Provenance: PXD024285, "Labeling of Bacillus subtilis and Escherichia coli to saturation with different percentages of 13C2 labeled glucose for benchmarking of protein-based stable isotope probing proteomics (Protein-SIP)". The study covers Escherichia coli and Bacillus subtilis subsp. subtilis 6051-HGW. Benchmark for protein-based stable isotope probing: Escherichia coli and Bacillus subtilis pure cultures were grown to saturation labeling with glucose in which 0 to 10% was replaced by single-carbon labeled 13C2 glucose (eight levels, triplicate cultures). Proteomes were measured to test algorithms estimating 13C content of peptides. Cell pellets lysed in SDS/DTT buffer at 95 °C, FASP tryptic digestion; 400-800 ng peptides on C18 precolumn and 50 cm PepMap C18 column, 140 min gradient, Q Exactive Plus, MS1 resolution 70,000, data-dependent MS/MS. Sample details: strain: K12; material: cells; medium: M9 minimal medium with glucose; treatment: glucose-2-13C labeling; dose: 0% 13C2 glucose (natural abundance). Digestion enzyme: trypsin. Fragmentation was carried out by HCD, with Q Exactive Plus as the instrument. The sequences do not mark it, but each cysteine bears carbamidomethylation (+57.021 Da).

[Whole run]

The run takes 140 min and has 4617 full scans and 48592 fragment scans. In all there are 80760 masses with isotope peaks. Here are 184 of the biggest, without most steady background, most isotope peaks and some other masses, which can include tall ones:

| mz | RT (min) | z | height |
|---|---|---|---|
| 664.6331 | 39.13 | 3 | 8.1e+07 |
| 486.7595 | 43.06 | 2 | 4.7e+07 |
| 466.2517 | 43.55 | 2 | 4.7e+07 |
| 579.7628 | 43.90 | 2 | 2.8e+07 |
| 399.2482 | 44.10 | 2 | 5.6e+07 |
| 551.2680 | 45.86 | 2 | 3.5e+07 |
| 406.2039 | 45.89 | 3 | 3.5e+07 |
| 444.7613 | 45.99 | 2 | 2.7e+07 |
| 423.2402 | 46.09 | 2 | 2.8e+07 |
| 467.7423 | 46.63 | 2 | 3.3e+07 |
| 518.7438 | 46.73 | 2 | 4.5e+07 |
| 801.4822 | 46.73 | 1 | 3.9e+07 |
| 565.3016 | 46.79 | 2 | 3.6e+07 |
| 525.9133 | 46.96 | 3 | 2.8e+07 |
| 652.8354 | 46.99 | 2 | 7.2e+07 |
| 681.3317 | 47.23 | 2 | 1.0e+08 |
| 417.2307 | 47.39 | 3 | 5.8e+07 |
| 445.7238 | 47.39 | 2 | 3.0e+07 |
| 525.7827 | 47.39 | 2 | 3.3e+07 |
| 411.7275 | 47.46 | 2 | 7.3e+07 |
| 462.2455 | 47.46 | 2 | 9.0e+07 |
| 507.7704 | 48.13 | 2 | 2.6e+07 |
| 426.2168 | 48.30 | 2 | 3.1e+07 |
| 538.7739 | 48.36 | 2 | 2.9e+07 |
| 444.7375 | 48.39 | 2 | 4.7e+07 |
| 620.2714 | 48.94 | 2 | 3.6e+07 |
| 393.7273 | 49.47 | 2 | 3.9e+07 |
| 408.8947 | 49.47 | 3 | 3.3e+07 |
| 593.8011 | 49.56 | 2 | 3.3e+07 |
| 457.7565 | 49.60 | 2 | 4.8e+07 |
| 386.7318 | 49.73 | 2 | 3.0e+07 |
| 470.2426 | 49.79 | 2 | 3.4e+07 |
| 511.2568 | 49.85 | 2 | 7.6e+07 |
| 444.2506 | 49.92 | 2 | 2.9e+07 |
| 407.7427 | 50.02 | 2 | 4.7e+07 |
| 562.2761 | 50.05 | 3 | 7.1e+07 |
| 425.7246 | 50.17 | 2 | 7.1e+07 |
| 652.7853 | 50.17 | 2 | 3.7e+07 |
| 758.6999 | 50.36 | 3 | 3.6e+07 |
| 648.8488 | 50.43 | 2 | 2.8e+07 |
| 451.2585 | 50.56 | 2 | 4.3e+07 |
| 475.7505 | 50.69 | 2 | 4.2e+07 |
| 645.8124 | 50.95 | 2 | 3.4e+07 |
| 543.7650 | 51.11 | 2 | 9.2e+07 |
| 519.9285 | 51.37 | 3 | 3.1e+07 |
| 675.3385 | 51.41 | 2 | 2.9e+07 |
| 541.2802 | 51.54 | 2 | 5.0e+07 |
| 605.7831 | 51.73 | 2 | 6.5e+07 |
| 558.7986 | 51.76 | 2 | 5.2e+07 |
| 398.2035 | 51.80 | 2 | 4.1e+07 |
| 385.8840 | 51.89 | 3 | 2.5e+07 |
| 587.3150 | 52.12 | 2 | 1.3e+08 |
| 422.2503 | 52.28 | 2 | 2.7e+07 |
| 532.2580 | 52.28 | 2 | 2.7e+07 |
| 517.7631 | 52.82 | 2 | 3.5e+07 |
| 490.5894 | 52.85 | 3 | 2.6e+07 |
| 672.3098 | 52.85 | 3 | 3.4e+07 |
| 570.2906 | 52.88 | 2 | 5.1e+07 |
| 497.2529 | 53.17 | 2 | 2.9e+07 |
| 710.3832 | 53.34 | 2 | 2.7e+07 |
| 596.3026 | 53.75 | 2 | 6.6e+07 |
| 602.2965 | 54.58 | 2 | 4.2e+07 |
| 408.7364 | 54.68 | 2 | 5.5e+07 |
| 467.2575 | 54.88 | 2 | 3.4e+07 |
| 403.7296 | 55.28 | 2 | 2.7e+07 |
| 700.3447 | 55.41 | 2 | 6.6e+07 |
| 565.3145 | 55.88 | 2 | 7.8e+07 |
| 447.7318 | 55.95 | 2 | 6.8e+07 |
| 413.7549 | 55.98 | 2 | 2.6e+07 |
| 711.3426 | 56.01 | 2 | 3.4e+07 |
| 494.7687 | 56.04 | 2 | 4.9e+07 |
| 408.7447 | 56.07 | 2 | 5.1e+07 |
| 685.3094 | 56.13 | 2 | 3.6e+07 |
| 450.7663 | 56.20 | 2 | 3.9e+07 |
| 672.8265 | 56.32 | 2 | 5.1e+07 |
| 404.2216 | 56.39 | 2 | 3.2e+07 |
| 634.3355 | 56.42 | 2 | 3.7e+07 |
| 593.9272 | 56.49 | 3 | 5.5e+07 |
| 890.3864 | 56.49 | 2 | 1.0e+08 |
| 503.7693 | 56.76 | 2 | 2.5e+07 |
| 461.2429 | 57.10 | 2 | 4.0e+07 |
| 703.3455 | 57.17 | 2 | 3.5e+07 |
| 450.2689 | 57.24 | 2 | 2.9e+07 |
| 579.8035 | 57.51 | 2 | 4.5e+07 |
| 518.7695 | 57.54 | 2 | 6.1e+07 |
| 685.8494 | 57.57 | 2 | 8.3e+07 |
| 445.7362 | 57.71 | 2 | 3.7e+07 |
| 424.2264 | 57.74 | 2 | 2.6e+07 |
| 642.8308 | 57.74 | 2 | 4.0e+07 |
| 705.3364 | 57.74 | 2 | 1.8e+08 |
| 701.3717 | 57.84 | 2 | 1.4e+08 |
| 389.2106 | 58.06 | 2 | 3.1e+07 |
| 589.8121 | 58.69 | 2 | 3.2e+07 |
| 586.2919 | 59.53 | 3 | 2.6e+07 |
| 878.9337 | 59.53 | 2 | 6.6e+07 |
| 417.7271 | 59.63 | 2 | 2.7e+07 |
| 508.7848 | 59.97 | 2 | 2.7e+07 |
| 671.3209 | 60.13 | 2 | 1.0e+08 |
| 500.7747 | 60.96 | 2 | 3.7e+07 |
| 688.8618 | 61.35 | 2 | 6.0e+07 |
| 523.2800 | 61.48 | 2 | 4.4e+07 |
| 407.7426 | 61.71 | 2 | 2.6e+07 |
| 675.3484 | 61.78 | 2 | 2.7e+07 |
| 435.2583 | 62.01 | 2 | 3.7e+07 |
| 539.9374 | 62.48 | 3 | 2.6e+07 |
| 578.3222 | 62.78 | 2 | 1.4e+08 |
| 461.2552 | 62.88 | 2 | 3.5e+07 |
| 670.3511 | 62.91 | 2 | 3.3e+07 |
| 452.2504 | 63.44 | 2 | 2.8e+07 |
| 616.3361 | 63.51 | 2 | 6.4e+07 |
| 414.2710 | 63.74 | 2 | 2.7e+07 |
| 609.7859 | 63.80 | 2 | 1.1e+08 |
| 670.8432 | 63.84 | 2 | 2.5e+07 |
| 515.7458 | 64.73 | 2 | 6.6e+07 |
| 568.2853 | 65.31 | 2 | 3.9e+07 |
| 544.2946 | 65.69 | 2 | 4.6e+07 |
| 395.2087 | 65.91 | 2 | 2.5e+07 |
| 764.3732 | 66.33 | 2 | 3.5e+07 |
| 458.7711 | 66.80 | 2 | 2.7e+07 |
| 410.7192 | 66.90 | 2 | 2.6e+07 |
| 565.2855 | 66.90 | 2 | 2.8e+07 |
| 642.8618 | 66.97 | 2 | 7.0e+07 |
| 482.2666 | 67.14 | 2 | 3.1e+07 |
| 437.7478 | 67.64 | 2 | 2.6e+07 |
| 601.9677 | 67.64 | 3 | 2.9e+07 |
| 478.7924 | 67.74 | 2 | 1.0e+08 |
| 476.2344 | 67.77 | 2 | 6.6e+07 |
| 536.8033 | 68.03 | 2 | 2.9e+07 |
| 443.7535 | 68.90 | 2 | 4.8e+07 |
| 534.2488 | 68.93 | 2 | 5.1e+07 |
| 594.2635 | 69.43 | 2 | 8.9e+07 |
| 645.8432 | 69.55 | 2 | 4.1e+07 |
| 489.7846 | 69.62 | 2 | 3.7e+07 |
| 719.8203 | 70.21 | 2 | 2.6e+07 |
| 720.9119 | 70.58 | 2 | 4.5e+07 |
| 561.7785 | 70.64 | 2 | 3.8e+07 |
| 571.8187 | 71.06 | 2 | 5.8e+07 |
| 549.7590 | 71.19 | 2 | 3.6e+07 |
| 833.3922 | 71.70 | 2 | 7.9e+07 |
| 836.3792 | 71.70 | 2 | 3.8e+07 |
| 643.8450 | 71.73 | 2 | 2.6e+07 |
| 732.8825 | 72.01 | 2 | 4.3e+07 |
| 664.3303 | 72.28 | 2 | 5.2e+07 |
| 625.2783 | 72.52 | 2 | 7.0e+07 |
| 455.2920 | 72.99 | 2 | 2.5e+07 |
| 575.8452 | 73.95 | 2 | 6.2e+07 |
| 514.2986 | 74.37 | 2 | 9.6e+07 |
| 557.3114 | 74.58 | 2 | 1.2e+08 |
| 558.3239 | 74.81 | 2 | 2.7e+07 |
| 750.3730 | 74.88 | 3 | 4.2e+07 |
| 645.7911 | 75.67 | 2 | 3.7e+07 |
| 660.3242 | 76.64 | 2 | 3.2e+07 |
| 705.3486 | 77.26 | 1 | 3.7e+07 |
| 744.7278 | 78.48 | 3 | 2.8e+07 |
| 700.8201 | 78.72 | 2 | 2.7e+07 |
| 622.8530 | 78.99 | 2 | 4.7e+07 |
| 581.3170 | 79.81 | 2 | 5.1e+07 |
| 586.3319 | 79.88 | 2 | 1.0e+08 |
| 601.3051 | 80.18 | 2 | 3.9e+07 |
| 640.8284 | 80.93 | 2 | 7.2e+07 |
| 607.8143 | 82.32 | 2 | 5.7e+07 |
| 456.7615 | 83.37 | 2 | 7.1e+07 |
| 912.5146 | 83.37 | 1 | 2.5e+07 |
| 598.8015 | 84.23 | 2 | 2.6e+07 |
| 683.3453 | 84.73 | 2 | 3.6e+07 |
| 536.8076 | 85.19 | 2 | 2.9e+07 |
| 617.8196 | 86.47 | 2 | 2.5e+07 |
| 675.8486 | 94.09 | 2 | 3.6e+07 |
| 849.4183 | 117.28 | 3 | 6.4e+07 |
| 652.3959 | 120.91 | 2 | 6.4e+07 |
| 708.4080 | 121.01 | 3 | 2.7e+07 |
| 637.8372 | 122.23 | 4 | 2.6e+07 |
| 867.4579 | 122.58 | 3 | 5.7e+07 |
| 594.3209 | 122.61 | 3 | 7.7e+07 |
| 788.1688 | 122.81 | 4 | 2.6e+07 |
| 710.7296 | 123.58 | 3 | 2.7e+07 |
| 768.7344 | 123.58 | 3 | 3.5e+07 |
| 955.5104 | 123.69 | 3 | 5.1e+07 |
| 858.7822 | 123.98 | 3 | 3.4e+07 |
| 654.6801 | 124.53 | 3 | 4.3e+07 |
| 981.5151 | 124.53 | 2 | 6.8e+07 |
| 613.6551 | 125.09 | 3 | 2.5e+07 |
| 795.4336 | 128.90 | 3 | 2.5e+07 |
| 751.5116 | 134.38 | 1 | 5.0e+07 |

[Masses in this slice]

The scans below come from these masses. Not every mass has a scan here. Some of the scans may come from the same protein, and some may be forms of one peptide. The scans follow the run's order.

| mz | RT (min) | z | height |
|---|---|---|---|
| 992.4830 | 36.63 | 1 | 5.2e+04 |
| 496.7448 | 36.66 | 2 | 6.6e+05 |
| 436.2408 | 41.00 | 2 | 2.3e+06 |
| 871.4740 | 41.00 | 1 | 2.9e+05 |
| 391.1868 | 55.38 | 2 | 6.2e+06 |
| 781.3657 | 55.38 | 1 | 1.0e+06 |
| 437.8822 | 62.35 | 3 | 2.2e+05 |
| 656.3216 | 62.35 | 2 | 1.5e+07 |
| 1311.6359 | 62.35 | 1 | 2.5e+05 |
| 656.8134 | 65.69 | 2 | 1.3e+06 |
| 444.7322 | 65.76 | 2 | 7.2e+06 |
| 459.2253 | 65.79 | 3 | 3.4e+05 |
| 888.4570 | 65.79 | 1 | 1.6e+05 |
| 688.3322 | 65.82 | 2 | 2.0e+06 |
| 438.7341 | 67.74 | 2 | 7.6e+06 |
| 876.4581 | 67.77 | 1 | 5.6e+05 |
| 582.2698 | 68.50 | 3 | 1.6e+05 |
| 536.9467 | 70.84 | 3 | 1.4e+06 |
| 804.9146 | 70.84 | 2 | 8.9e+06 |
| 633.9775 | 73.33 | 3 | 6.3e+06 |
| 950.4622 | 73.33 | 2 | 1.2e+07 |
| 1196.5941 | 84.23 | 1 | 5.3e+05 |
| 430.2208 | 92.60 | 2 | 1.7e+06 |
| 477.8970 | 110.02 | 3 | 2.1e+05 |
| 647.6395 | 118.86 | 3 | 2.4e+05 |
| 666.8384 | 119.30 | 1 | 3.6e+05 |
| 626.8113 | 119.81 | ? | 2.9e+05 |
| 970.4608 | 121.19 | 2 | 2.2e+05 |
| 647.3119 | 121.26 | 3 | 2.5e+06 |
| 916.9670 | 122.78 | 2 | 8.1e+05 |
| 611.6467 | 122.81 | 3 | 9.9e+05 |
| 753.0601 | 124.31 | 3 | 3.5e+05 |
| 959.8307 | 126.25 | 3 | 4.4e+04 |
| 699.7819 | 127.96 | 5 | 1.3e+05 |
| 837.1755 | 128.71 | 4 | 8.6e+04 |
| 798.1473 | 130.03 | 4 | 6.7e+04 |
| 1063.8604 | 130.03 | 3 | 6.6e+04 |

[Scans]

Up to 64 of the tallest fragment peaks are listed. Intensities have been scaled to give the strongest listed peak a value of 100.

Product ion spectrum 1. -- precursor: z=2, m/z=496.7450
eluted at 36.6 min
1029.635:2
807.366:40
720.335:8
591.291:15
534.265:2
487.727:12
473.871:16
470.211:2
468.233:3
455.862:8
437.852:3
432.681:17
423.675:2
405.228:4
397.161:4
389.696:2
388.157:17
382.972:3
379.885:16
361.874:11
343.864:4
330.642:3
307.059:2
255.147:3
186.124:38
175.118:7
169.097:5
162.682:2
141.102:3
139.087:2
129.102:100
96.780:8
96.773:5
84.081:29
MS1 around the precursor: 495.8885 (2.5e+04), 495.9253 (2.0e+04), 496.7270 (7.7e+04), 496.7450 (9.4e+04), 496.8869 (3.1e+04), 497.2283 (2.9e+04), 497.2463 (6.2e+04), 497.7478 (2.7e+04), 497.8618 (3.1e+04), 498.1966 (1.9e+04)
Fragment matches: {"175.12": "y1", "405.23": "y3", "534.27": "y4", "591.29": "y5", "720.34": "y6", "807.37": "y7", "468.23": "y8^2", "186.12": "b2", "169.10": "b2-NH3", "255.15": "b3-H2O", "84.08": "immonium K-NH3"}
Likeliest peptide: GKSEGEVMR, 0.99
From: NADP-specific glutamate dehydrogenase (gdhA, P00370)

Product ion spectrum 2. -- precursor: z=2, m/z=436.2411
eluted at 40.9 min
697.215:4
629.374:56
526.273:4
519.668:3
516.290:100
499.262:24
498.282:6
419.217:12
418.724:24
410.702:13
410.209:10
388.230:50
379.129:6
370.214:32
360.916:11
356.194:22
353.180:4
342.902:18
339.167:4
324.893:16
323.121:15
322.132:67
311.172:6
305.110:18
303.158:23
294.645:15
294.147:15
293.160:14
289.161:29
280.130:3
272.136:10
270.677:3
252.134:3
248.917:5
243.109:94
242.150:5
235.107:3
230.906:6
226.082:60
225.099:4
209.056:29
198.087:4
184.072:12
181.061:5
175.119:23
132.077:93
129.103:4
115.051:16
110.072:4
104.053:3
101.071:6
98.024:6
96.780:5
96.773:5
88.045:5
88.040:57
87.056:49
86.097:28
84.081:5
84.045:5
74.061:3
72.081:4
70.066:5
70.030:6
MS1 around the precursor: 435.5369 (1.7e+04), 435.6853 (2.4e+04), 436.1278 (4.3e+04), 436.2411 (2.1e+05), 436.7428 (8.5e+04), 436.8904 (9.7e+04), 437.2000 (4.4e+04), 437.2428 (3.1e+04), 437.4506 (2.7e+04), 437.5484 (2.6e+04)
Fragment matches: {"175.12": "y1", "289.16": "y2", "388.23": "y3", "516.29": "y4", "629.37": "y5", "243.11": "b2", "356.19": "b3", "272.14": "y2-NH3", "498.28": "y4-H2O", "499.26": "y4-NH3", "225.10": "b2-H2O", "226.08": "b2-NH3", "339.17": "b3-NH3", "87.06": "a1", "242.15": "internal QI", "72.08": "immonium V", "84.05": "immonium Q-NH3", "86.10": "immonium L/I", "101.07": "immonium Q"}
Likeliest peptide: NQIQVNR, 0.99
From: NADP-specific glutamate dehydrogenase (gdhA, P00370)

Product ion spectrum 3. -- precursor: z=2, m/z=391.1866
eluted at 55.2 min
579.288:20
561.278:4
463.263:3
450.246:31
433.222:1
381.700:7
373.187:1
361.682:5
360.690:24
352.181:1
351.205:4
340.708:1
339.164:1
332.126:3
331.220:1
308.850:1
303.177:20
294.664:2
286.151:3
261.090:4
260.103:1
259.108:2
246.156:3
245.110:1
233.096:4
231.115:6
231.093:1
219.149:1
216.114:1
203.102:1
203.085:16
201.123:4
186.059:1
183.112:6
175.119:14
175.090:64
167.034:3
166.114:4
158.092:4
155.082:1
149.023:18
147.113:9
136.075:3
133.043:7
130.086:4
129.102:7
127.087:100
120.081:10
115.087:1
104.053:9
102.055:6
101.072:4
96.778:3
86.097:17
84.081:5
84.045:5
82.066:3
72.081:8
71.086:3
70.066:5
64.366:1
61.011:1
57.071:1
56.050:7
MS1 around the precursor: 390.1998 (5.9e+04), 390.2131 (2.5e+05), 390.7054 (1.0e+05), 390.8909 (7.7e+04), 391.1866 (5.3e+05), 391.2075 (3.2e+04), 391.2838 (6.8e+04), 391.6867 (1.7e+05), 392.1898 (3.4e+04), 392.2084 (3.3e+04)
Fragment matches: {"175.12": "y1", "246.16": "y2", "303.18": "y3", "450.25": "y4", "579.29": "y5", "203.09": "b2", "332.13": "b3", "158.09": "y1-NH3", "286.15": "y3-NH3", "433.22": "y4-NH3", "561.28": "y5-H2O", "175.09": "a2", "84.05": "immonium E-H2O", "102.06": "immonium E", "104.05": "immonium M", "120.08": "immonium F"}
Likeliest peptide: AMEFGAR, 0.99
From: NADP-specific glutamate dehydrogenase (gdhA, P00370)

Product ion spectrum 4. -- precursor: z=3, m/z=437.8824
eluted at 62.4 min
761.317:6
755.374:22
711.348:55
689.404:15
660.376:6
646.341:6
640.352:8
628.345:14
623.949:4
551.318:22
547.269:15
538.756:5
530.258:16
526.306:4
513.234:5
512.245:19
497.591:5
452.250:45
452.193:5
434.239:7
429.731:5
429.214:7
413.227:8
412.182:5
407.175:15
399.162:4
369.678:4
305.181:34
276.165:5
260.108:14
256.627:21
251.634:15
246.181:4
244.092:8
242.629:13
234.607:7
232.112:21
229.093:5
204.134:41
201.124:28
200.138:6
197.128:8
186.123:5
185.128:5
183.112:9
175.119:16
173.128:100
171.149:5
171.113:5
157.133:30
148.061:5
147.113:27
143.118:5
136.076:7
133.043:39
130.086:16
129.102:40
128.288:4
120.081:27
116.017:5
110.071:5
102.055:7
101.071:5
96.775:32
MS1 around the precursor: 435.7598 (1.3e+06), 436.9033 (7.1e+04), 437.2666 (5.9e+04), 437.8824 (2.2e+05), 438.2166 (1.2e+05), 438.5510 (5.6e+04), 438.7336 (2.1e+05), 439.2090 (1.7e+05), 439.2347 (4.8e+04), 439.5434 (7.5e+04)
Fragment matches: {"147.11": "y1", "204.13": "y2", "305.18": "y3", "452.25": "y4", "551.32": "y5", "276.17": "y5^2", "711.35": "y6", "201.12": "b2", "429.21": "b4", "530.26": "b5", "761.32": "b7", "129.10": "y1-H2O", "130.09": "y1-NH3", "186.12": "y2-H2O", "434.24": "y4-H2O", "183.11": "b2-H2O", "412.18": "b4-NH3", "512.25": "b5-H2O", "513.23": "b5-NH3", "173.13": "a2", "229.09": "internal NN", "232.11": "internal CV-CO", "260.11": "internal CV", "407.18": "internal CVF", "120.08": "immonium F", "133.04": "immonium C(cam)"}
Likeliest peptide: LSNNTACVFTGK, 0.99
From: NADP-specific glutamate dehydrogenase (gdhA, P00370)
Likely co-fragmented peptide: SIENLDNLHTR, charge 3, m/z 437.89; its peaks: y1 175.12, y3 413.23, y4 526.31, y5 640.35, y6 755.37

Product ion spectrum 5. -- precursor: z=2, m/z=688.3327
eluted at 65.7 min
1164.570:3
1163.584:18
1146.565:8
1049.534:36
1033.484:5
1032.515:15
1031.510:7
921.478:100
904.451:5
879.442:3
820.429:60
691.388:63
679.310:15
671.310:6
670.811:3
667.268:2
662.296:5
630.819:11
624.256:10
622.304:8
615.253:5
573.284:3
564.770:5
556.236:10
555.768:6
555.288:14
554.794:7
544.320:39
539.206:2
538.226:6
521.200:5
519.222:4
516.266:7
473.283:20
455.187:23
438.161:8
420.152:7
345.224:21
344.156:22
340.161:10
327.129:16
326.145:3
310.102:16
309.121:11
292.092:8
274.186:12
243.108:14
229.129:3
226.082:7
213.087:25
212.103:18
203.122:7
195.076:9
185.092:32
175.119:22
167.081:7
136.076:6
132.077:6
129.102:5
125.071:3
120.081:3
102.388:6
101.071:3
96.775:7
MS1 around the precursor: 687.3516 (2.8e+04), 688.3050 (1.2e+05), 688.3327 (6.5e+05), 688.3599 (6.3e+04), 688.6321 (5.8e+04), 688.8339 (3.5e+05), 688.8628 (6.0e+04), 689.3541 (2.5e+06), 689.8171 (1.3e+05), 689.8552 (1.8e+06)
Fragment matches: {"175.12": "y1", "274.19": "y2", "345.22": "y3", "473.28": "y4", "544.32": "y5", "691.39": "y6", "820.43": "y7", "921.48": "y8", "1049.53": "y9", "1163.58": "y10", "630.82": "y11^2", "213.09": "b2", "327.13": "b3", "455.19": "b4", "556.24": "b5", "904.45": "y8-NH3", "1032.52": "y9-NH3", "516.27": "y9-H2O^2", "573.28": "y10-H2O^2", "622.30": "y11-NH3^2", "195.08": "b2-H2O", "309.12": "b3-H2O", "310.10": "b3-NH3", "438.16": "b4-NH3", "538.23": "b5-H2O", "539.21": "b5-NH3", "667.27": "b6-H2O", "185.09": "a2", "212.10": "internal PN", "243.11": "internal NQ", "326.15": "internal NQT-H2O", "340.16": "internal PNQ", "344.16": "internal NQT", "101.07": "immonium Q", "120.08": "immonium F"}
Likeliest peptide: DPNQTEFAQAVR, 0.99
From: NADP-specific glutamate dehydrogenase (gdhA, P00370)

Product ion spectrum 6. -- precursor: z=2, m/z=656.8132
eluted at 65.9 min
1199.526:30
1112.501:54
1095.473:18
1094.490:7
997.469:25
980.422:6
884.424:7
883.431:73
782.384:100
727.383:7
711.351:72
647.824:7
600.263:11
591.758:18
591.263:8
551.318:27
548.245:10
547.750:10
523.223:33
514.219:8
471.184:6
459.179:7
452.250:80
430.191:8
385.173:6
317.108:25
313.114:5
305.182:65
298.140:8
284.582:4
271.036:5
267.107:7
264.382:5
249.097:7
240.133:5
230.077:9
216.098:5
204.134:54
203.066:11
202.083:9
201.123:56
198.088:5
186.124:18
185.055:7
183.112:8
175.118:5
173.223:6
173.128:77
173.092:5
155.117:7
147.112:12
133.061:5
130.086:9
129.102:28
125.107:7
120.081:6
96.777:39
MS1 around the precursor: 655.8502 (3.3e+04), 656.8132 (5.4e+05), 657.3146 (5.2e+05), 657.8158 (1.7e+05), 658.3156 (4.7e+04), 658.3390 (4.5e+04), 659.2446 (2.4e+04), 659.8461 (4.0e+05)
Compared with scan 4, this peptide measures about 0.99 Da heavier. The peaks in common include that scan's b2, y1, y2, y3, y4, y5 and y6. Moved by the same mass: scan 4's b4 to 430.19.
Fragment matches: {"147.11": "y1", "204.13": "y2", "305.18": "y3", "452.25": "y4", "551.32": "y5", "711.35": "y6", "782.38": "y7", "883.43": "y8", "997.47": "y9", "1112.50": "y10", "1199.53": "y11", "600.26": "y11^2", "201.12": "b2", "430.19": "b4", "129.10": "y1-H2O", "130.09": "y1-NH3", "186.12": "y2-H2O", "1094.49": "y10-H2O", "1095.47": "y10-NH3", "547.75": "y10-H2O^2", "548.25": "y10-NH3^2", "591.26": "y11-H2O^2", "591.76": "y11-NH3^2", "183.11": "b2-H2O", "298.14": "b3-H2O", "514.22": "b5-NH3", "173.13": "a2", "173.09": "internal TA", "185.06": "internal SN(+0.98)-H2O", "198.09": "internal NT-H2O", "202.08": "internal N(+0.98)N-CO", "203.07": "internal SN(+0.98)", "216.10": "internal NT", "230.08": "internal N(+0.98)N", "317.11": "internal SN(+0.98)N", "120.08": "immonium F"}
Likeliest peptide: LSN(+0.98)NTACVFTGK, 0.98
From: NADP-specific glutamate dehydrogenase (gdhA, P00370)

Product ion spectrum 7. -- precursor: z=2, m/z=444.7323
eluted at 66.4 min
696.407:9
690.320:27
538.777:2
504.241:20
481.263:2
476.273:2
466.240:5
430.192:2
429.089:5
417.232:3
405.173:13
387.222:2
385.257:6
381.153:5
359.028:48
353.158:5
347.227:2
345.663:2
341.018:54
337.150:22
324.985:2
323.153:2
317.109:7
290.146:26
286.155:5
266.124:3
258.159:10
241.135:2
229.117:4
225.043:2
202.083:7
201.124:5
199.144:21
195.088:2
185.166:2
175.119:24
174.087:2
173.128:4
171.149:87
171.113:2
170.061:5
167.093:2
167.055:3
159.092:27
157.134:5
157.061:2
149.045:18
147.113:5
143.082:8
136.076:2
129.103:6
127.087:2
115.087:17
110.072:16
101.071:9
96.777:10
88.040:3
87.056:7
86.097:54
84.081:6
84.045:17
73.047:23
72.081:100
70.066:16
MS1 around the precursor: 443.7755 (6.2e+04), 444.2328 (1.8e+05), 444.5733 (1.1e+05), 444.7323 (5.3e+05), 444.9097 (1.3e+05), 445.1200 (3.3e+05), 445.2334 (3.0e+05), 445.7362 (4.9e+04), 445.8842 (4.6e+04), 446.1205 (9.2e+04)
Fragment matches: {"175.12": "y1", "290.15": "y2", "405.17": "y3", "504.24": "y4", "690.32": "y5", "345.66": "y5^2", "199.14": "b2", "337.15": "y5-NH3^2", "171.15": "a2", "258.16": "internal VW-CO", "286.16": "internal VW", "72.08": "immonium V", "88.04": "immonium D", "159.09": "immonium W"}
Likeliest peptide: VVWVDDR, 0.99
From: NADP-specific glutamate dehydrogenase (gdhA, P00370)
Likely co-fragmented peptide: NSDIQPTVESLK, charge 3, m/z 444.23; its peaks: y1 147.11, b2 202.08, b3 317.11, y3 347.23, b4 430.19, y4 476.27

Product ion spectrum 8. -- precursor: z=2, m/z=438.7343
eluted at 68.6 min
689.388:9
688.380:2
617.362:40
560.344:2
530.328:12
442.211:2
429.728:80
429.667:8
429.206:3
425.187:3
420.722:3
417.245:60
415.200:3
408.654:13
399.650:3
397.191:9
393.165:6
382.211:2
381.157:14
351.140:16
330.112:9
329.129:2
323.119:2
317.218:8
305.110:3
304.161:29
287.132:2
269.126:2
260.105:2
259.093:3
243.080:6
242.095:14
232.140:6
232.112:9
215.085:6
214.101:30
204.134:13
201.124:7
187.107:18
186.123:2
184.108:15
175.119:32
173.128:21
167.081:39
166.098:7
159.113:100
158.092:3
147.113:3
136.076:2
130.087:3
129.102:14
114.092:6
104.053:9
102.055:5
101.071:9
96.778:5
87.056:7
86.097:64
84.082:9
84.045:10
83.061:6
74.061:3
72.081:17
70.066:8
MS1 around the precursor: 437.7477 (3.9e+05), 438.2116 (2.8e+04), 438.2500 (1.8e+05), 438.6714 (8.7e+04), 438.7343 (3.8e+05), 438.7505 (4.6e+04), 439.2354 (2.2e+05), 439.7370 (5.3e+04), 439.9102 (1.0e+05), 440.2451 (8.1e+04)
Fragment matches: {"175.12": "y1", "304.16": "y2", "417.25": "y3", "530.33": "y4", "617.36": "y5", "260.11": "b2", "158.09": "y1-NH3", "287.13": "y2-NH3", "242.10": "b2-H2O", "243.08": "b2-NH3", "329.13": "b3-H2O", "330.11": "b3-NH3", "442.21": "b4-H2O", "101.07": "a1", "232.11": "a2", "429.73": "prec-H2O^2", "173.13": "internal SL-CO", "201.12": "internal SL", "84.05": "immonium E-H2O", "86.10": "immonium L/I", "102.06": "immonium E", "104.05": "immonium M"}
Likeliest peptide: QMSLLER, 0.99
From: NADP-specific glutamate dehydrogenase (gdhA, P00370)

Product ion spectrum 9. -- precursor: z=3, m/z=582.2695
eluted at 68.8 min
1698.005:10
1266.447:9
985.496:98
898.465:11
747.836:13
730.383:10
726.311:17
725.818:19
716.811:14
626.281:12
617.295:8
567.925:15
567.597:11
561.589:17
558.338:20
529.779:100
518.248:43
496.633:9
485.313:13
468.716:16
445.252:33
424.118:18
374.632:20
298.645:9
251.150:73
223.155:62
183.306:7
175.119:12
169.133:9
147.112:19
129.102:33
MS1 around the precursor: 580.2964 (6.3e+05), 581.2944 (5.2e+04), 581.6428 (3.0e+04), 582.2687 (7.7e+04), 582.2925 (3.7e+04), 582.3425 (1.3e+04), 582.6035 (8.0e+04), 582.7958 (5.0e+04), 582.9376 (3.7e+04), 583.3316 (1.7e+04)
Fragment matches: {"175.12": "y1", "445.25": "y5", "558.34": "y6", "730.38": "y8", "898.47": "y10", "626.28": "y13^2", "747.84": "y16^2", "251.15": "b2", "374.63": "b7^2", "223.16": "a2"}
Likeliest peptide: HLGADTDVPAGDIGVGGR plus a calcium ion in place of two protons (+37.947 Da), site not determined, 0.40
From: NADP-specific glutamate dehydrogenase (gdhA, P00370), if the peptide is right

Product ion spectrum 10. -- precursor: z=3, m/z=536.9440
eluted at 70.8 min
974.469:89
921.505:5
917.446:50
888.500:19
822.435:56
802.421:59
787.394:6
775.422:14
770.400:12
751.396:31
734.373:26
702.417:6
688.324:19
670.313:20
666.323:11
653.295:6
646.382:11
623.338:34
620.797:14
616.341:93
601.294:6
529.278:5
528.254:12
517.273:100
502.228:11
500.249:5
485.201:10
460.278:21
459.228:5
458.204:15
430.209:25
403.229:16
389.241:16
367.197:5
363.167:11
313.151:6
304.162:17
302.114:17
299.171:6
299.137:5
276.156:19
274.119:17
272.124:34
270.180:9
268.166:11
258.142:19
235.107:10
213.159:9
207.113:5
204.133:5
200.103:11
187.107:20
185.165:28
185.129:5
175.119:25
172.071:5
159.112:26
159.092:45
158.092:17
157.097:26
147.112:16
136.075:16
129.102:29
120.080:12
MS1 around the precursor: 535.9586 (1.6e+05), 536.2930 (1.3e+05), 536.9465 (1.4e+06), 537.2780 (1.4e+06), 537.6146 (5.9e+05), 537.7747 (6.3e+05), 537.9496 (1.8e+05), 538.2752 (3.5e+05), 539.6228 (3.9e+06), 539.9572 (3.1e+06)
Fragment matches: {"147.11": "y1", "276.16": "y2", "389.24": "y3", "460.28": "y4", "623.34": "y5", "751.40": "y6", "822.44": "y7", "921.51": "y8", "187.11": "b2", "688.32": "b8", "787.39": "b9", "129.10": "y1-H2O", "258.14": "y2-H2O", "734.37": "y6-NH3", "367.20": "y6-H2O^2", "268.17": "b3-H2O", "670.31": "b8-H2O", "159.11": "a2", "299.17": "internal VAQ", "363.17": "internal AQY", "136.08": "immonium Y"}
Likeliest peptide: VSVSGSGNVAQYAIEK, 0.99
From: NADP-specific glutamate dehydrogenase (gdhA, P00370)

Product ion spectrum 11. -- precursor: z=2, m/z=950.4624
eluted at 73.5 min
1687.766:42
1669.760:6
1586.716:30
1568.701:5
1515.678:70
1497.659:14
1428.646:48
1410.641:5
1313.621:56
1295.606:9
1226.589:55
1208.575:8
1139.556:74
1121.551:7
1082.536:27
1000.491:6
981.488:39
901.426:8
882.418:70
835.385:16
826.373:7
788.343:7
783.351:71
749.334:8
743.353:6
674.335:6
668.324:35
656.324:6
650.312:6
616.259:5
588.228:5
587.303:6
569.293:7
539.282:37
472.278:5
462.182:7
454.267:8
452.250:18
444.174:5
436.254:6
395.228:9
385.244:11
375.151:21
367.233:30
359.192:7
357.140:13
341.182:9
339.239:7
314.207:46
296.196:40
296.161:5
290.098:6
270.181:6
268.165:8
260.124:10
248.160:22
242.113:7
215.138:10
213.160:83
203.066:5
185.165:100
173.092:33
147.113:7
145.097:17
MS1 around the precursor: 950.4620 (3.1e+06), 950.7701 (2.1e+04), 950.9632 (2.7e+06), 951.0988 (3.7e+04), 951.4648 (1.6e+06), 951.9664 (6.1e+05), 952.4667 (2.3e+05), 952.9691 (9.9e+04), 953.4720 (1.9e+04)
Fragment matches: {"147.11": "y1", "248.16": "y2", "395.23": "y3", "452.25": "y4", "539.28": "y5", "668.32": "y6", "783.35": "y7", "882.42": "y8", "981.49": "y9", "1082.54": "y10", "1139.56": "y11", "1226.59": "y12", "1313.62": "y13", "1428.65": "y14", "1515.68": "y15", "1586.72": "y16", "1687.77": "y17", "213.16": "b2", "314.21": "b3", "385.24": "b4", "472.28": "b5", "587.30": "b6", "674.34": "b7", "650.31": "y6-H2O", "1121.55": "y11-H2O", "1208.58": "y12-H2O", "1295.61": "y13-H2O", "1410.64": "y14-H2O", "1497.66": "y15-H2O", "749.33": "y15-H2O^2", "1568.70": "y16-H2O", "1669.76": "y17-H2O", "835.39": "y17-H2O^2", "296.20": "b3-H2O", "367.23": "b4-H2O", "454.27": "b5-H2O", "569.29": "b6-H2O", "656.32": "b7-H2O", "743.35": "b8-H2O", "901.43": "b10-H2O", "1000.49": "b11-H2O", "185.17": "a2", "145.10": "internal TA-CO", "173.09": "internal TA", "203.07": "internal SD", "215.14": "internal IT", "242.11": "internal TAS-H2O", "260.12": "internal TAS", "290.10": "internal SDS", "375.15": "internal TASD"}
Likeliest peptide: VITASDSSGTVVDESGFTK, 0.99
From: NADP-specific glutamate dehydrogenase (gdhA, P00370)

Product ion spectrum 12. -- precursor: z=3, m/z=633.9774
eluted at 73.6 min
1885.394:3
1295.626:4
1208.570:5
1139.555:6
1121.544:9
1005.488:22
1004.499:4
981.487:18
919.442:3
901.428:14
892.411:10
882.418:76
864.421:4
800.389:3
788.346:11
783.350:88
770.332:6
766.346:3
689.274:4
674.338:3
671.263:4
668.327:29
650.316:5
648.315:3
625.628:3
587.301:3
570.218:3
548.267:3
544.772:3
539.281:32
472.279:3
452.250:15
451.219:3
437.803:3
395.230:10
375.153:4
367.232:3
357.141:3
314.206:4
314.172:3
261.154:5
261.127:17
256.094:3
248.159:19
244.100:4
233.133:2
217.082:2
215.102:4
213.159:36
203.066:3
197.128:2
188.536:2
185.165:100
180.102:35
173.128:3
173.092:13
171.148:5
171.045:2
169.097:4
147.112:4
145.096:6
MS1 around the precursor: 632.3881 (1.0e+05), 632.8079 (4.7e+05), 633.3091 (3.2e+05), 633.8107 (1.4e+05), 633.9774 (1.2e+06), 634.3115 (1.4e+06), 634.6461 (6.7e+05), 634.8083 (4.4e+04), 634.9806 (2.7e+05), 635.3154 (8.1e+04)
The same neutral mass as scan 11, in a different charge state and at about the same time. Recurring here: scan 11's y3, y4, y5, y6, y7, y8, y9 and y11.
Fragment matches: {"147.11": "y1", "248.16": "y2", "395.23": "y3", "452.25": "y4", "539.28": "y5", "668.33": "y6", "783.35": "y7", "882.42": "y8", "981.49": "y9", "1139.56": "y11", "213.16": "b2", "314.21": "b3", "472.28": "b5", "587.30": "b6", "674.34": "b7", "919.44": "b10", "650.32": "y6-H2O", "1121.54": "y11-H2O", "1208.57": "y12-H2O", "648.32": "y13-H2O^2", "892.41": "y18-NH3^2", "367.23": "b4-H2O", "901.43": "b10-H2O", "185.17": "a2", "145.10": "internal TA-CO", "173.09": "internal TA", "203.07": "internal SD", "215.10": "internal VD", "217.08": "internal ES", "314.17": "internal VVD", "375.15": "internal TASD"}
Likeliest peptide: VITASDSSGTVVDESGFTK, 0.99
From: NADP-specific glutamate dehydrogenase (gdhA, P00370)

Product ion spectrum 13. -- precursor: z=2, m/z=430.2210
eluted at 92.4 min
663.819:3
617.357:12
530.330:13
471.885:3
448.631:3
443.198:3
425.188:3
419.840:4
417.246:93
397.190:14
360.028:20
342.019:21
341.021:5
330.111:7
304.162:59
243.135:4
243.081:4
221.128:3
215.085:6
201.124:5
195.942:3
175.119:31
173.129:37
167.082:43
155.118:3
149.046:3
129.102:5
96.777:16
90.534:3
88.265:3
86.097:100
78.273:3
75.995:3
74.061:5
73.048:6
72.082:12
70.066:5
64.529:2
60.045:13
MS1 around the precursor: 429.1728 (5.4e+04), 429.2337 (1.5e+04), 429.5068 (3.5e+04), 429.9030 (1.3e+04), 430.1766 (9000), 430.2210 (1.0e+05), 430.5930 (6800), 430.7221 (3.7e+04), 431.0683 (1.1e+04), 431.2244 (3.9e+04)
Compared with scan 8, this peptide measures about 17.03 Da lighter. Recurring here: that scan's y1, y2, y3, y4 and y5. Moved by the same mass: that scan's b2 to 243.08.
Fragment matches: {"175.12": "y1", "304.16": "y2", "417.25": "y3", "530.33": "y4", "617.36": "y5", "243.08": "b2", "330.11": "b3", "443.20": "b4", "425.19": "b4-H2O", "215.09": "a2", "173.13": "internal SL-CO", "201.12": "internal SL", "243.14": "internal LE", "60.05": "immonium S", "86.10": "immonium L/I"}
Likeliest peptide: (-17.03)-QMSLLER, 0.99
From: NADP-specific glutamate dehydrogenase (gdhA, P00370)

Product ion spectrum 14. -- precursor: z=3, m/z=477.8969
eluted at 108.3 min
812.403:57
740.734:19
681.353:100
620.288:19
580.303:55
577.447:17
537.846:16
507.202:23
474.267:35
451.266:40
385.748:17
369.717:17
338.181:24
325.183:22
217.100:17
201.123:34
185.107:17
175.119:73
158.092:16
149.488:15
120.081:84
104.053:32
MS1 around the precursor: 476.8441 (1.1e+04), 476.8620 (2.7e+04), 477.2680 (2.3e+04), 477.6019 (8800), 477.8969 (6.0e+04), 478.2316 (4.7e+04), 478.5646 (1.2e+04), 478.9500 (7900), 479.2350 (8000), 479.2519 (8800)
Fragment matches: {"175.12": "y1", "338.18": "y2", "451.27": "y3", "580.30": "y4", "681.35": "y5", "812.40": "y6", "507.20": "b4", "620.29": "b5", "158.09": "y1-NH3", "104.05": "immonium M", "120.08": "immonium F"}
Likeliest peptide: FCQALMTELYR, 0.99
From: NADP-specific glutamate dehydrogenase (gdhA, P00370)

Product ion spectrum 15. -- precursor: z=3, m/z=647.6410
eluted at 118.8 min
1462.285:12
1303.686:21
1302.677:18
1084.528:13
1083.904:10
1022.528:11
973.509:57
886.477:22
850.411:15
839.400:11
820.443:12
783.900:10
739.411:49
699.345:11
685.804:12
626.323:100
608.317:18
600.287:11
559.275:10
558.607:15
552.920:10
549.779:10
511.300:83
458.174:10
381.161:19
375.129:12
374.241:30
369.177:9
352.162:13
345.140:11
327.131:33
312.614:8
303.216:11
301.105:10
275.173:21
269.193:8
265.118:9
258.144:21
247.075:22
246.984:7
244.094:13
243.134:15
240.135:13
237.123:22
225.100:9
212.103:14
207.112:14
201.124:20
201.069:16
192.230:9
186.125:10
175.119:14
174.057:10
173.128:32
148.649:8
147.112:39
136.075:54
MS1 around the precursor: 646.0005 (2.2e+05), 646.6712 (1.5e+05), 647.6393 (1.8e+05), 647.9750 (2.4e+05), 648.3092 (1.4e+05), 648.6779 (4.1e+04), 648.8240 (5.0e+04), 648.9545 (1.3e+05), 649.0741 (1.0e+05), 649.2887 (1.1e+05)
Fragment matches: {"147.11": "y1", "275.17": "y2", "374.24": "y3", "511.30": "y4", "626.32": "y5", "739.41": "y6", "886.48": "y7", "973.51": "y8", "608.32": "y10^2", "1302.68": "y11", "783.90": "y13^2", "247.08": "b2", "375.13": "b3", "258.14": "y2-NH3", "1084.53": "y9-H2O", "839.40": "y14-NH3^2", "458.17": "b4-H2O", "173.13": "internal SL-CO", "201.12": "internal SL", "237.12": "internal TY-CO", "243.13": "internal LE", "244.09": "internal DQ", "265.12": "internal TY", "327.13": "internal DQT-H2O", "345.14": "internal DQT", "352.16": "internal N(+0.98)HV", "136.08": "immonium Y", "1303.69": "y11+i"}
Likeliest peptide: MDQTYSLESFLN(+0.98)HVQK, 0.99
From: NADP-specific glutamate dehydrogenase (gdhA, P00370)

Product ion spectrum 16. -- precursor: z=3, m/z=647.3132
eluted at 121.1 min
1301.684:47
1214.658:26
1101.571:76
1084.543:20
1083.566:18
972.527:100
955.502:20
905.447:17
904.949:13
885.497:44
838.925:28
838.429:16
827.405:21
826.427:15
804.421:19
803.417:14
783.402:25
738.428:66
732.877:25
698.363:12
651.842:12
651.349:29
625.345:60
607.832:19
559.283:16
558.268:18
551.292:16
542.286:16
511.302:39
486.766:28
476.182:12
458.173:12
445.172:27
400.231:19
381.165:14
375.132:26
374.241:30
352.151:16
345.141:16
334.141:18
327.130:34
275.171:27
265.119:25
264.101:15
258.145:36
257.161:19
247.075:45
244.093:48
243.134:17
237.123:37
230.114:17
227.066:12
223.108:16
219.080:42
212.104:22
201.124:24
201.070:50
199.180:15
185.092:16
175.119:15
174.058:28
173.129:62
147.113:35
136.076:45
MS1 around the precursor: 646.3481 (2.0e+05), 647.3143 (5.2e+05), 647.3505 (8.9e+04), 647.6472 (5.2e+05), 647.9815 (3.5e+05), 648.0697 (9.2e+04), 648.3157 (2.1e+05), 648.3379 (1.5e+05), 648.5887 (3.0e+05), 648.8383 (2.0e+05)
Relative to scan 15, the neutral mass is about 0.98 Da lighter. Recurring here: scan 15's b2, b3, y1, y2, y3 and y4. Shifted by that mass, divided by the ion's charge: scan 15's y5 to 625.35, y6 to 738.43, y7 to 885.50, y8 to 972.53, y10^2 to 607.83.
Fragment matches: {"147.11": "y1", "275.17": "y2", "374.24": "y3", "511.30": "y4", "625.35": "y5", "738.43": "y6", "885.50": "y7", "972.53": "y8", "486.77": "y8^2", "1101.57": "y9", "551.29": "y9^2", "1214.66": "y10", "607.83": "y10^2", "1301.68": "y11", "651.35": "y11^2", "732.88": "y12^2", "783.40": "y13^2", "904.95": "y15^2", "247.08": "b2", "375.13": "b3", "476.18": "b4", "257.16": "y2-H2O", "258.15": "y2-NH3", "955.50": "y8-NH3", "1083.57": "y9-H2O", "1084.54": "y9-NH3", "542.29": "y9-H2O^2", "838.43": "y14-H2O^2", "838.93": "y14-NH3^2", "458.17": "b4-H2O", "219.08": "a2", "173.13": "internal SL-CO", "201.12": "internal SL", "212.10": "internal QT-H2O", "230.11": "internal QT", "237.12": "internal TY-CO", "243.13": "internal LE", "244.09": "internal DQ", "265.12": "internal TY", "327.13": "internal DQT-H2O", "334.14": "internal TYS-H2O", "345.14": "internal DQT", "352.15": "internal TYS", "136.08": "immonium Y", "905.45": "y15^2+i"}
Likeliest peptide: MDQTYSLESFLNHVQK, 0.99
From: NADP-specific glutamate dehydrogenase (gdhA, P00370)

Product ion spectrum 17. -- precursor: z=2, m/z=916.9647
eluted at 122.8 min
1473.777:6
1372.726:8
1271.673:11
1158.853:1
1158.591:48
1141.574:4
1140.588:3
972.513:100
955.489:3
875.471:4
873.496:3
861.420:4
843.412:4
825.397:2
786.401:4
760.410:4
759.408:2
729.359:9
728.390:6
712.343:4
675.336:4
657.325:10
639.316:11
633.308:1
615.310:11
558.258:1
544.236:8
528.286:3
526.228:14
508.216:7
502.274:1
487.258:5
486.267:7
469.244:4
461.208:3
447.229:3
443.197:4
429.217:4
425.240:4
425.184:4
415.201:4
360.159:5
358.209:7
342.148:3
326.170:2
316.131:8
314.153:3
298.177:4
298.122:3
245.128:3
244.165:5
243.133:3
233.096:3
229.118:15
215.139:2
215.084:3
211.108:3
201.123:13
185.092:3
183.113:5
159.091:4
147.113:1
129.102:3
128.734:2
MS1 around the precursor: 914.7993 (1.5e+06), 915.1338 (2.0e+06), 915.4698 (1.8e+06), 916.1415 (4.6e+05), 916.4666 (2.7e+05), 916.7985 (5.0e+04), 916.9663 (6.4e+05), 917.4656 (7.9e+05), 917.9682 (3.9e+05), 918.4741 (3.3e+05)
Fragment matches: {"147.11": "y1", "244.17": "y2", "358.21": "y3", "486.27": "y4", "615.31": "y5", "728.39": "y6", "875.47": "y7", "972.51": "y8", "1158.59": "y9", "1271.67": "y10", "1372.73": "y11", "1473.78": "y12", "229.12": "b2", "360.16": "b3", "461.21": "b4", "675.34": "b6", "861.42": "b7", "129.10": "y1-H2O", "469.24": "y4-NH3", "955.49": "y8-NH3", "1140.59": "y9-H2O", "1141.57": "y9-NH3", "211.11": "b2-H2O", "342.15": "b3-H2O", "443.20": "b4-H2O", "544.24": "b5-H2O", "657.33": "b6-H2O", "843.41": "b7-H2O", "201.12": "a2", "215.08": "internal MT-H2O", "215.14": "internal TL", "233.10": "internal MT", "243.13": "internal LE", "245.13": "internal PF", "447.23": "internal MTTL", "487.26": "internal PFLE", "729.36": "internal PFLEQN", "159.09": "immonium W"}
Likeliest peptide: EVMTTLWPFLEQNPK, 0.99
From: NADP-specific glutamate dehydrogenase (gdhA, P00370)

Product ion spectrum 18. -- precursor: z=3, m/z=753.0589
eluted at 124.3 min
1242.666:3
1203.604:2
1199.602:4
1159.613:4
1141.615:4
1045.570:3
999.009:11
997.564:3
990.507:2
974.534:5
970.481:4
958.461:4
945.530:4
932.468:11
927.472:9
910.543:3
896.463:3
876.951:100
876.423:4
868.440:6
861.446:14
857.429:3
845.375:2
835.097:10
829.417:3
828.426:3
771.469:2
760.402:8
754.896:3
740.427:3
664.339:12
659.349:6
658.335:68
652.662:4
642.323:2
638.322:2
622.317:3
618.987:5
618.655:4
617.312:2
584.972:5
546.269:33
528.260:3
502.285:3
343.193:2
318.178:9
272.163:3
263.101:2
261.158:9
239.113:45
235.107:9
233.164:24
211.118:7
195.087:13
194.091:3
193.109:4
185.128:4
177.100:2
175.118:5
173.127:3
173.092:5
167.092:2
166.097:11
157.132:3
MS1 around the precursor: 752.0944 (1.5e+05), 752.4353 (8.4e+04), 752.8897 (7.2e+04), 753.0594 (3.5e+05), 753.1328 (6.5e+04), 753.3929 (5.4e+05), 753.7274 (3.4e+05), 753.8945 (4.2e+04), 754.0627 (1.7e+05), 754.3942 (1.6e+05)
Fragment matches: {"546.27": "y6", "659.35": "y7", "760.40": "y8", "861.45": "y9", "974.53": "y10", "1045.57": "y11", "1159.61": "y12", "261.16": "b2", "318.18": "b3", "642.32": "b11^2", "999.01": "b18^2", "1141.62": "y12-H2O", "896.46": "b16-NH3^2", "990.51": "b18-NH3^2", "233.16": "a2"}
Likeliest peptide: FLGFEQTFKNALTTLPMGGGK, 0.99
From: NADP-specific glutamate dehydrogenase (gdhA, P00370)

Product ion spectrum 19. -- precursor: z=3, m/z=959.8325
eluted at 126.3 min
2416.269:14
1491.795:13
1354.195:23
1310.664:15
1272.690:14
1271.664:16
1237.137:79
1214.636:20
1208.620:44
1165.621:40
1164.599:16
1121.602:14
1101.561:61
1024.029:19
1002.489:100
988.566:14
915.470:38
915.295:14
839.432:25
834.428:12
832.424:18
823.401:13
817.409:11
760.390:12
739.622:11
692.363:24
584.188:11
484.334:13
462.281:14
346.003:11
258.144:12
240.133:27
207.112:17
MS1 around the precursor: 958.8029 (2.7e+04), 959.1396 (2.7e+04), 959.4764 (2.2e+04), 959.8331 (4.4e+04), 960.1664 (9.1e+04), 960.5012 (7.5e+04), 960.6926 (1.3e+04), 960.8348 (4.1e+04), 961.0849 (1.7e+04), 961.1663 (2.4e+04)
Fragment matches: {"462.28": "y4", "692.36": "y6", "839.43": "y7", "1002.49": "y8", "1101.56": "y9", "1271.66": "y11", "2416.27": "y22", "1237.14": "y23^2", "1310.66": "y24^2", "1354.20": "y25^2", "258.14": "b3", "988.57": "b10", "1214.64": "b12", "832.42": "b17^2", "1208.62": "b23^2", "240.13": "b3-H2O"}
Likeliest peptide: GLSFGGSLIRPEATGYGLVYFTEAMLK, 0.99
From: NADP-specific glutamate dehydrogenase (gdhA, P00370)

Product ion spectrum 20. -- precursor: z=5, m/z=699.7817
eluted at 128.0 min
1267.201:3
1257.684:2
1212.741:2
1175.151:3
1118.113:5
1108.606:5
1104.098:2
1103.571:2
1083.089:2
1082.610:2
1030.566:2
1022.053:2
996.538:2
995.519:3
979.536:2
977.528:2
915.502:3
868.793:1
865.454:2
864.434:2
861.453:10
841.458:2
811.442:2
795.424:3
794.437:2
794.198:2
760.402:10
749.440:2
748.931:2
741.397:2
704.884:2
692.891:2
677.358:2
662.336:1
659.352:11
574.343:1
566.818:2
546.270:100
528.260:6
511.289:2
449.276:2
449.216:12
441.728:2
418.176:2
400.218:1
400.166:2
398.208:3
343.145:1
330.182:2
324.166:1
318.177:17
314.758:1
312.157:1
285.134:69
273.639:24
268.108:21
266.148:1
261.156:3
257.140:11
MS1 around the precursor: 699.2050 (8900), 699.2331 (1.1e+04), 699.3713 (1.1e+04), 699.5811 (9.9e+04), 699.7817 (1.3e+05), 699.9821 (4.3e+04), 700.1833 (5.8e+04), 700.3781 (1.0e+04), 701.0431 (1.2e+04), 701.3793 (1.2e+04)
Fragment matches: {"261.16": "y3", "318.18": "y4", "449.22": "y5", "546.27": "y6", "273.64": "y6^2", "659.35": "y7", "330.18": "y7^2", "760.40": "y8", "861.45": "y9", "285.13": "b2", "795.42": "b7", "398.21": "b7^2", "441.73": "b8^2", "995.52": "b9", "1108.61": "b10", "748.93": "b13^2", "915.50": "b16^2", "979.54": "b17^2", "1103.57": "b19^2", "864.43": "b8-H2O", "977.53": "b9-H2O", "257.14": "a2", "343.15": "internal PMGG", "400.17": "internal PMGGG", "400.22": "internal NALT", "511.29": "internal PSVNL"}
Likeliest peptide: FHPSVNLSILKFLGFEQTFKNALTTLPMGGGK picked at isotope +2, 0.98
From: NADP-specific glutamate dehydrogenase (gdhA, P00370)

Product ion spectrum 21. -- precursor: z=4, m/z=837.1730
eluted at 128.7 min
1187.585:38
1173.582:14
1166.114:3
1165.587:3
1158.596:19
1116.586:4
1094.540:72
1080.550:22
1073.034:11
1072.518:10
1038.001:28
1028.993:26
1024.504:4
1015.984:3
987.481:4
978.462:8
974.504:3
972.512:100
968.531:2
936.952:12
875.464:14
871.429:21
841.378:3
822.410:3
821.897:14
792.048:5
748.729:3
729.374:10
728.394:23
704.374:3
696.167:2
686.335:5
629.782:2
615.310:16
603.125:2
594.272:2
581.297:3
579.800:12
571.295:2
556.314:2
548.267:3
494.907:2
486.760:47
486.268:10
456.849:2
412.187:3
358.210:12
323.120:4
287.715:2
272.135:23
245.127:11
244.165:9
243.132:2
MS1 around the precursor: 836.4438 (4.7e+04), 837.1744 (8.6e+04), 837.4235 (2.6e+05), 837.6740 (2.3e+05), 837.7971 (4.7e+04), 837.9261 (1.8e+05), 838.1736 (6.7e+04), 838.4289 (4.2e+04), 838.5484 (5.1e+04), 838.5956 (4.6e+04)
Relative to scan 17, the neutral mass is about 1512.75 Da heavier. Recurring here: that scan's y2, y3, y4, y5, y6, y7, y8 and y9.
Fragment matches: {"244.17": "y2", "358.21": "y3", "486.27": "y4", "615.31": "y5", "728.39": "y6", "875.46": "y7", "972.51": "y8", "486.76": "y8^2", "1158.60": "y9", "579.80": "y9^2", "272.14": "b2", "841.38": "b7", "594.27": "b10^2", "821.90": "b14^2", "548.27": "b14^3", "871.43": "b15^2", "581.30": "b15^3", "936.95": "b16^2", "987.48": "b17^2", "1038.00": "b18^2", "1094.54": "b19^2", "1187.59": "b20^2", "792.05": "b20^3", "571.30": "y9-NH3^2", "412.19": "b7-H2O^2", "978.46": "b17-H2O^2", "1028.99": "b18-H2O^2", "243.13": "internal LE", "245.13": "internal PF"}
Likeliest peptide: RDPNQTEFAQAVREVMTTLWPFLEQNPK, 0.99
From: NADP-specific glutamate dehydrogenase (gdhA, P00370)

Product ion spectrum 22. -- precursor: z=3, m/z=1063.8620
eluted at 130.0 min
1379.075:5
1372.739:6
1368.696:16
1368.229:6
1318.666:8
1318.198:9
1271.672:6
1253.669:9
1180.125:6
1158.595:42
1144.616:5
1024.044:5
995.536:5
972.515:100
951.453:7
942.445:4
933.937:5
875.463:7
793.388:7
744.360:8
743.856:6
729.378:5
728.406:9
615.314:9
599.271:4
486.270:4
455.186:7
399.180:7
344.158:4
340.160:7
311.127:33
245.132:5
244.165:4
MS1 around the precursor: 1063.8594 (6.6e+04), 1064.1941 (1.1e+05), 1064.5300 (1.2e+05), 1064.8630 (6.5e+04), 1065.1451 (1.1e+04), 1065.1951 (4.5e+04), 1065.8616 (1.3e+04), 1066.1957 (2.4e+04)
Against scan 21, the neutral mass is about 156.10 Da lighter. Recurring here: scan 21's y2, y4, y5, y6, y7, y8 and y9. Moved by the same mass, divided by the ion's charge: that scan's b14^2 to 743.86 (b13^2 here), b15^2 to 793.39 (b14^2 here).
Fragment matches: {"244.17": "y2", "486.27": "y4", "615.31": "y5", "728.41": "y6", "875.46": "y7", "972.52": "y8", "1158.60": "y9", "1271.67": "y10", "1372.74": "y11", "455.19": "b4", "743.86": "b13^2", "793.39": "b14^2", "1253.67": "y10-H2O", "951.45": "b17-NH3^2", "340.16": "internal PNQ", "344.16": "internal NQT", "744.36": "b13^2+i"}
Likeliest peptide: DPNQTEFAQAVREVMTTLWPFLEQNPK, 0.90
From: NADP-specific glutamate dehydrogenase (gdhA, P00370)

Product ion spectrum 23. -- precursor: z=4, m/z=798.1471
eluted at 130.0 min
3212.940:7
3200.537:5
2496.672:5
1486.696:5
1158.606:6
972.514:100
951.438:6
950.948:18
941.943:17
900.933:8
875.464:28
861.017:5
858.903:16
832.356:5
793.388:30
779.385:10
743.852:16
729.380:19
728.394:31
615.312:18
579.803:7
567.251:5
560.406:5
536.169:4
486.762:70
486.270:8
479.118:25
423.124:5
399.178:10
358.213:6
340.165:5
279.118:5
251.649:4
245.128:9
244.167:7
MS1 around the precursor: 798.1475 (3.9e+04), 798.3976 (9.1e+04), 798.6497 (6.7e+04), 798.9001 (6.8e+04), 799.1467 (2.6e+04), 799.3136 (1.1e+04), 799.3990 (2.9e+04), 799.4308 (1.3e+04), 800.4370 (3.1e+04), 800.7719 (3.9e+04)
The same neutral mass as scan 22, in a different charge state and at about the same time. Recurring here: that scan's b14^2, y2, y4, y5, y6, y7, y8 and y9.
Fragment matches: {"244.17": "y2", "358.21": "y3", "486.27": "y4", "615.31": "y5", "728.39": "y6", "875.46": "y7", "972.51": "y8", "486.76": "y8^2", "1158.61": "y9", "579.80": "y9^2", "832.36": "b7", "1486.70": "b13", "743.85": "b13^2", "793.39": "b14^2", "858.90": "b15^2", "950.95": "b17-H2O^2", "951.44": "b17-NH3^2", "245.13": "internal PF", "340.17": "internal PNQ"}
Likeliest peptide: DPNQTEFAQAVREVMTTLWPFLEQNPK, 0.90
From: NADP-specific glutamate dehydrogenase (gdhA, P00370)

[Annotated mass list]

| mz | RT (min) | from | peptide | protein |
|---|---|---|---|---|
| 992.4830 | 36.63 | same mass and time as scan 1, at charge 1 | GKSEGEVMR | gdhA |
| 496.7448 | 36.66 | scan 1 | GKSEGEVMR | gdhA |
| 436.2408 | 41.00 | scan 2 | NQIQVNR | gdhA |
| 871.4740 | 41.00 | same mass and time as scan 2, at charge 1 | NQIQVNR | gdhA |
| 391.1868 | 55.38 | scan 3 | AMEFGAR | gdhA |
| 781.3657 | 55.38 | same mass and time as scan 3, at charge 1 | AMEFGAR | gdhA |
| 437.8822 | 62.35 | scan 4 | LSNNTACVFTGK | gdhA |
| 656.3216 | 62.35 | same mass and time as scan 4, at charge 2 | LSNNTACVFTGK | gdhA |
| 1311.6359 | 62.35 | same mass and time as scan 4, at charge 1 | LSNNTACVFTGK | gdhA |
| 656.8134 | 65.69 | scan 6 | LSN(+0.98)NTACVFTGK | gdhA |
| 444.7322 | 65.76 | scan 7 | VVWVDDR | gdhA |
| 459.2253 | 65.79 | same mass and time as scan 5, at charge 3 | DPNQTEFAQAVR | gdhA |
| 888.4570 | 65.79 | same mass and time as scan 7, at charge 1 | VVWVDDR | gdhA |
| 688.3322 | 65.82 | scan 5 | DPNQTEFAQAVR | gdhA |
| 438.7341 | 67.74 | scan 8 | QMSLLER | gdhA |
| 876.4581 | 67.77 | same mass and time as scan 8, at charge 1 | QMSLLER | gdhA |
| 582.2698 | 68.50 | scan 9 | HLGADTDVPAGDIGVGGR with a calcium ion in place of two protons (+37.947 Da) (unlocalised) (only a guess) | gdhA, if the peptide is right |
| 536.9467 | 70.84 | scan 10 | VSVSGSGNVAQYAIEK | gdhA |
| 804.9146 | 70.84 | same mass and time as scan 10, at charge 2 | VSVSGSGNVAQYAIEK | gdhA |
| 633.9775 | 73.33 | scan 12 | VITASDSSGTVVDESGFTK | gdhA |
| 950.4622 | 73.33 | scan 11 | VITASDSSGTVVDESGFTK | gdhA |
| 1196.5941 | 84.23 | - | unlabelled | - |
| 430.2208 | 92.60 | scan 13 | (-17.03)-QMSLLER | gdhA |
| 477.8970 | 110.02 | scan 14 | FCQALMTELYR | gdhA |
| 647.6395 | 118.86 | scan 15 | MDQTYSLESFLN(+0.98)HVQK | gdhA |
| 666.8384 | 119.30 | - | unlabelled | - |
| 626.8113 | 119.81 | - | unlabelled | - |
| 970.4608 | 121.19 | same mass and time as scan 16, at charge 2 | MDQTYSLESFLNHVQK | gdhA |
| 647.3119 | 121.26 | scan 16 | MDQTYSLESFLNHVQK | gdhA |
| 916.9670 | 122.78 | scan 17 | EVMTTLWPFLEQNPK | gdhA |
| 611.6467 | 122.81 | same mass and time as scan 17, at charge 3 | EVMTTLWPFLEQNPK | gdhA |
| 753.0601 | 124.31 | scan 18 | FLGFEQTFKNALTTLPMGGGK | gdhA |
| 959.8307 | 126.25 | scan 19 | GLSFGGSLIRPEATGYGLVYFTEAMLK | gdhA |
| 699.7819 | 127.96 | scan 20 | FHPSVNLSILKFLGFEQTFKNALTTLPMGGGK picked at isotope +2 | gdhA |
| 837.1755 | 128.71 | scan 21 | RDPNQTEFAQAVREVMTTLWPFLEQNPK | gdhA |
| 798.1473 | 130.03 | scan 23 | DPNQTEFAQAVREVMTTLWPFLEQNPK | gdhA |
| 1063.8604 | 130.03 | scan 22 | DPNQTEFAQAVREVMTTLWPFLEQNPK | gdhA |

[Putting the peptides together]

- Scans 1, 2, 3, 4, 5, 6, 7, 8, 10, 11, 12, 13, 14, 15, 16, 17, 18, 19, 20, 21, 22 and 23: 17 peptides of NADP-specific glutamate dehydrogenase (gdhA, P00370). These scans cover residues 1-44, 47-53, 65-78, 97-128, 137-156, 186-224 and 235-276 of its 447 residues. Scan 9 may belong here too.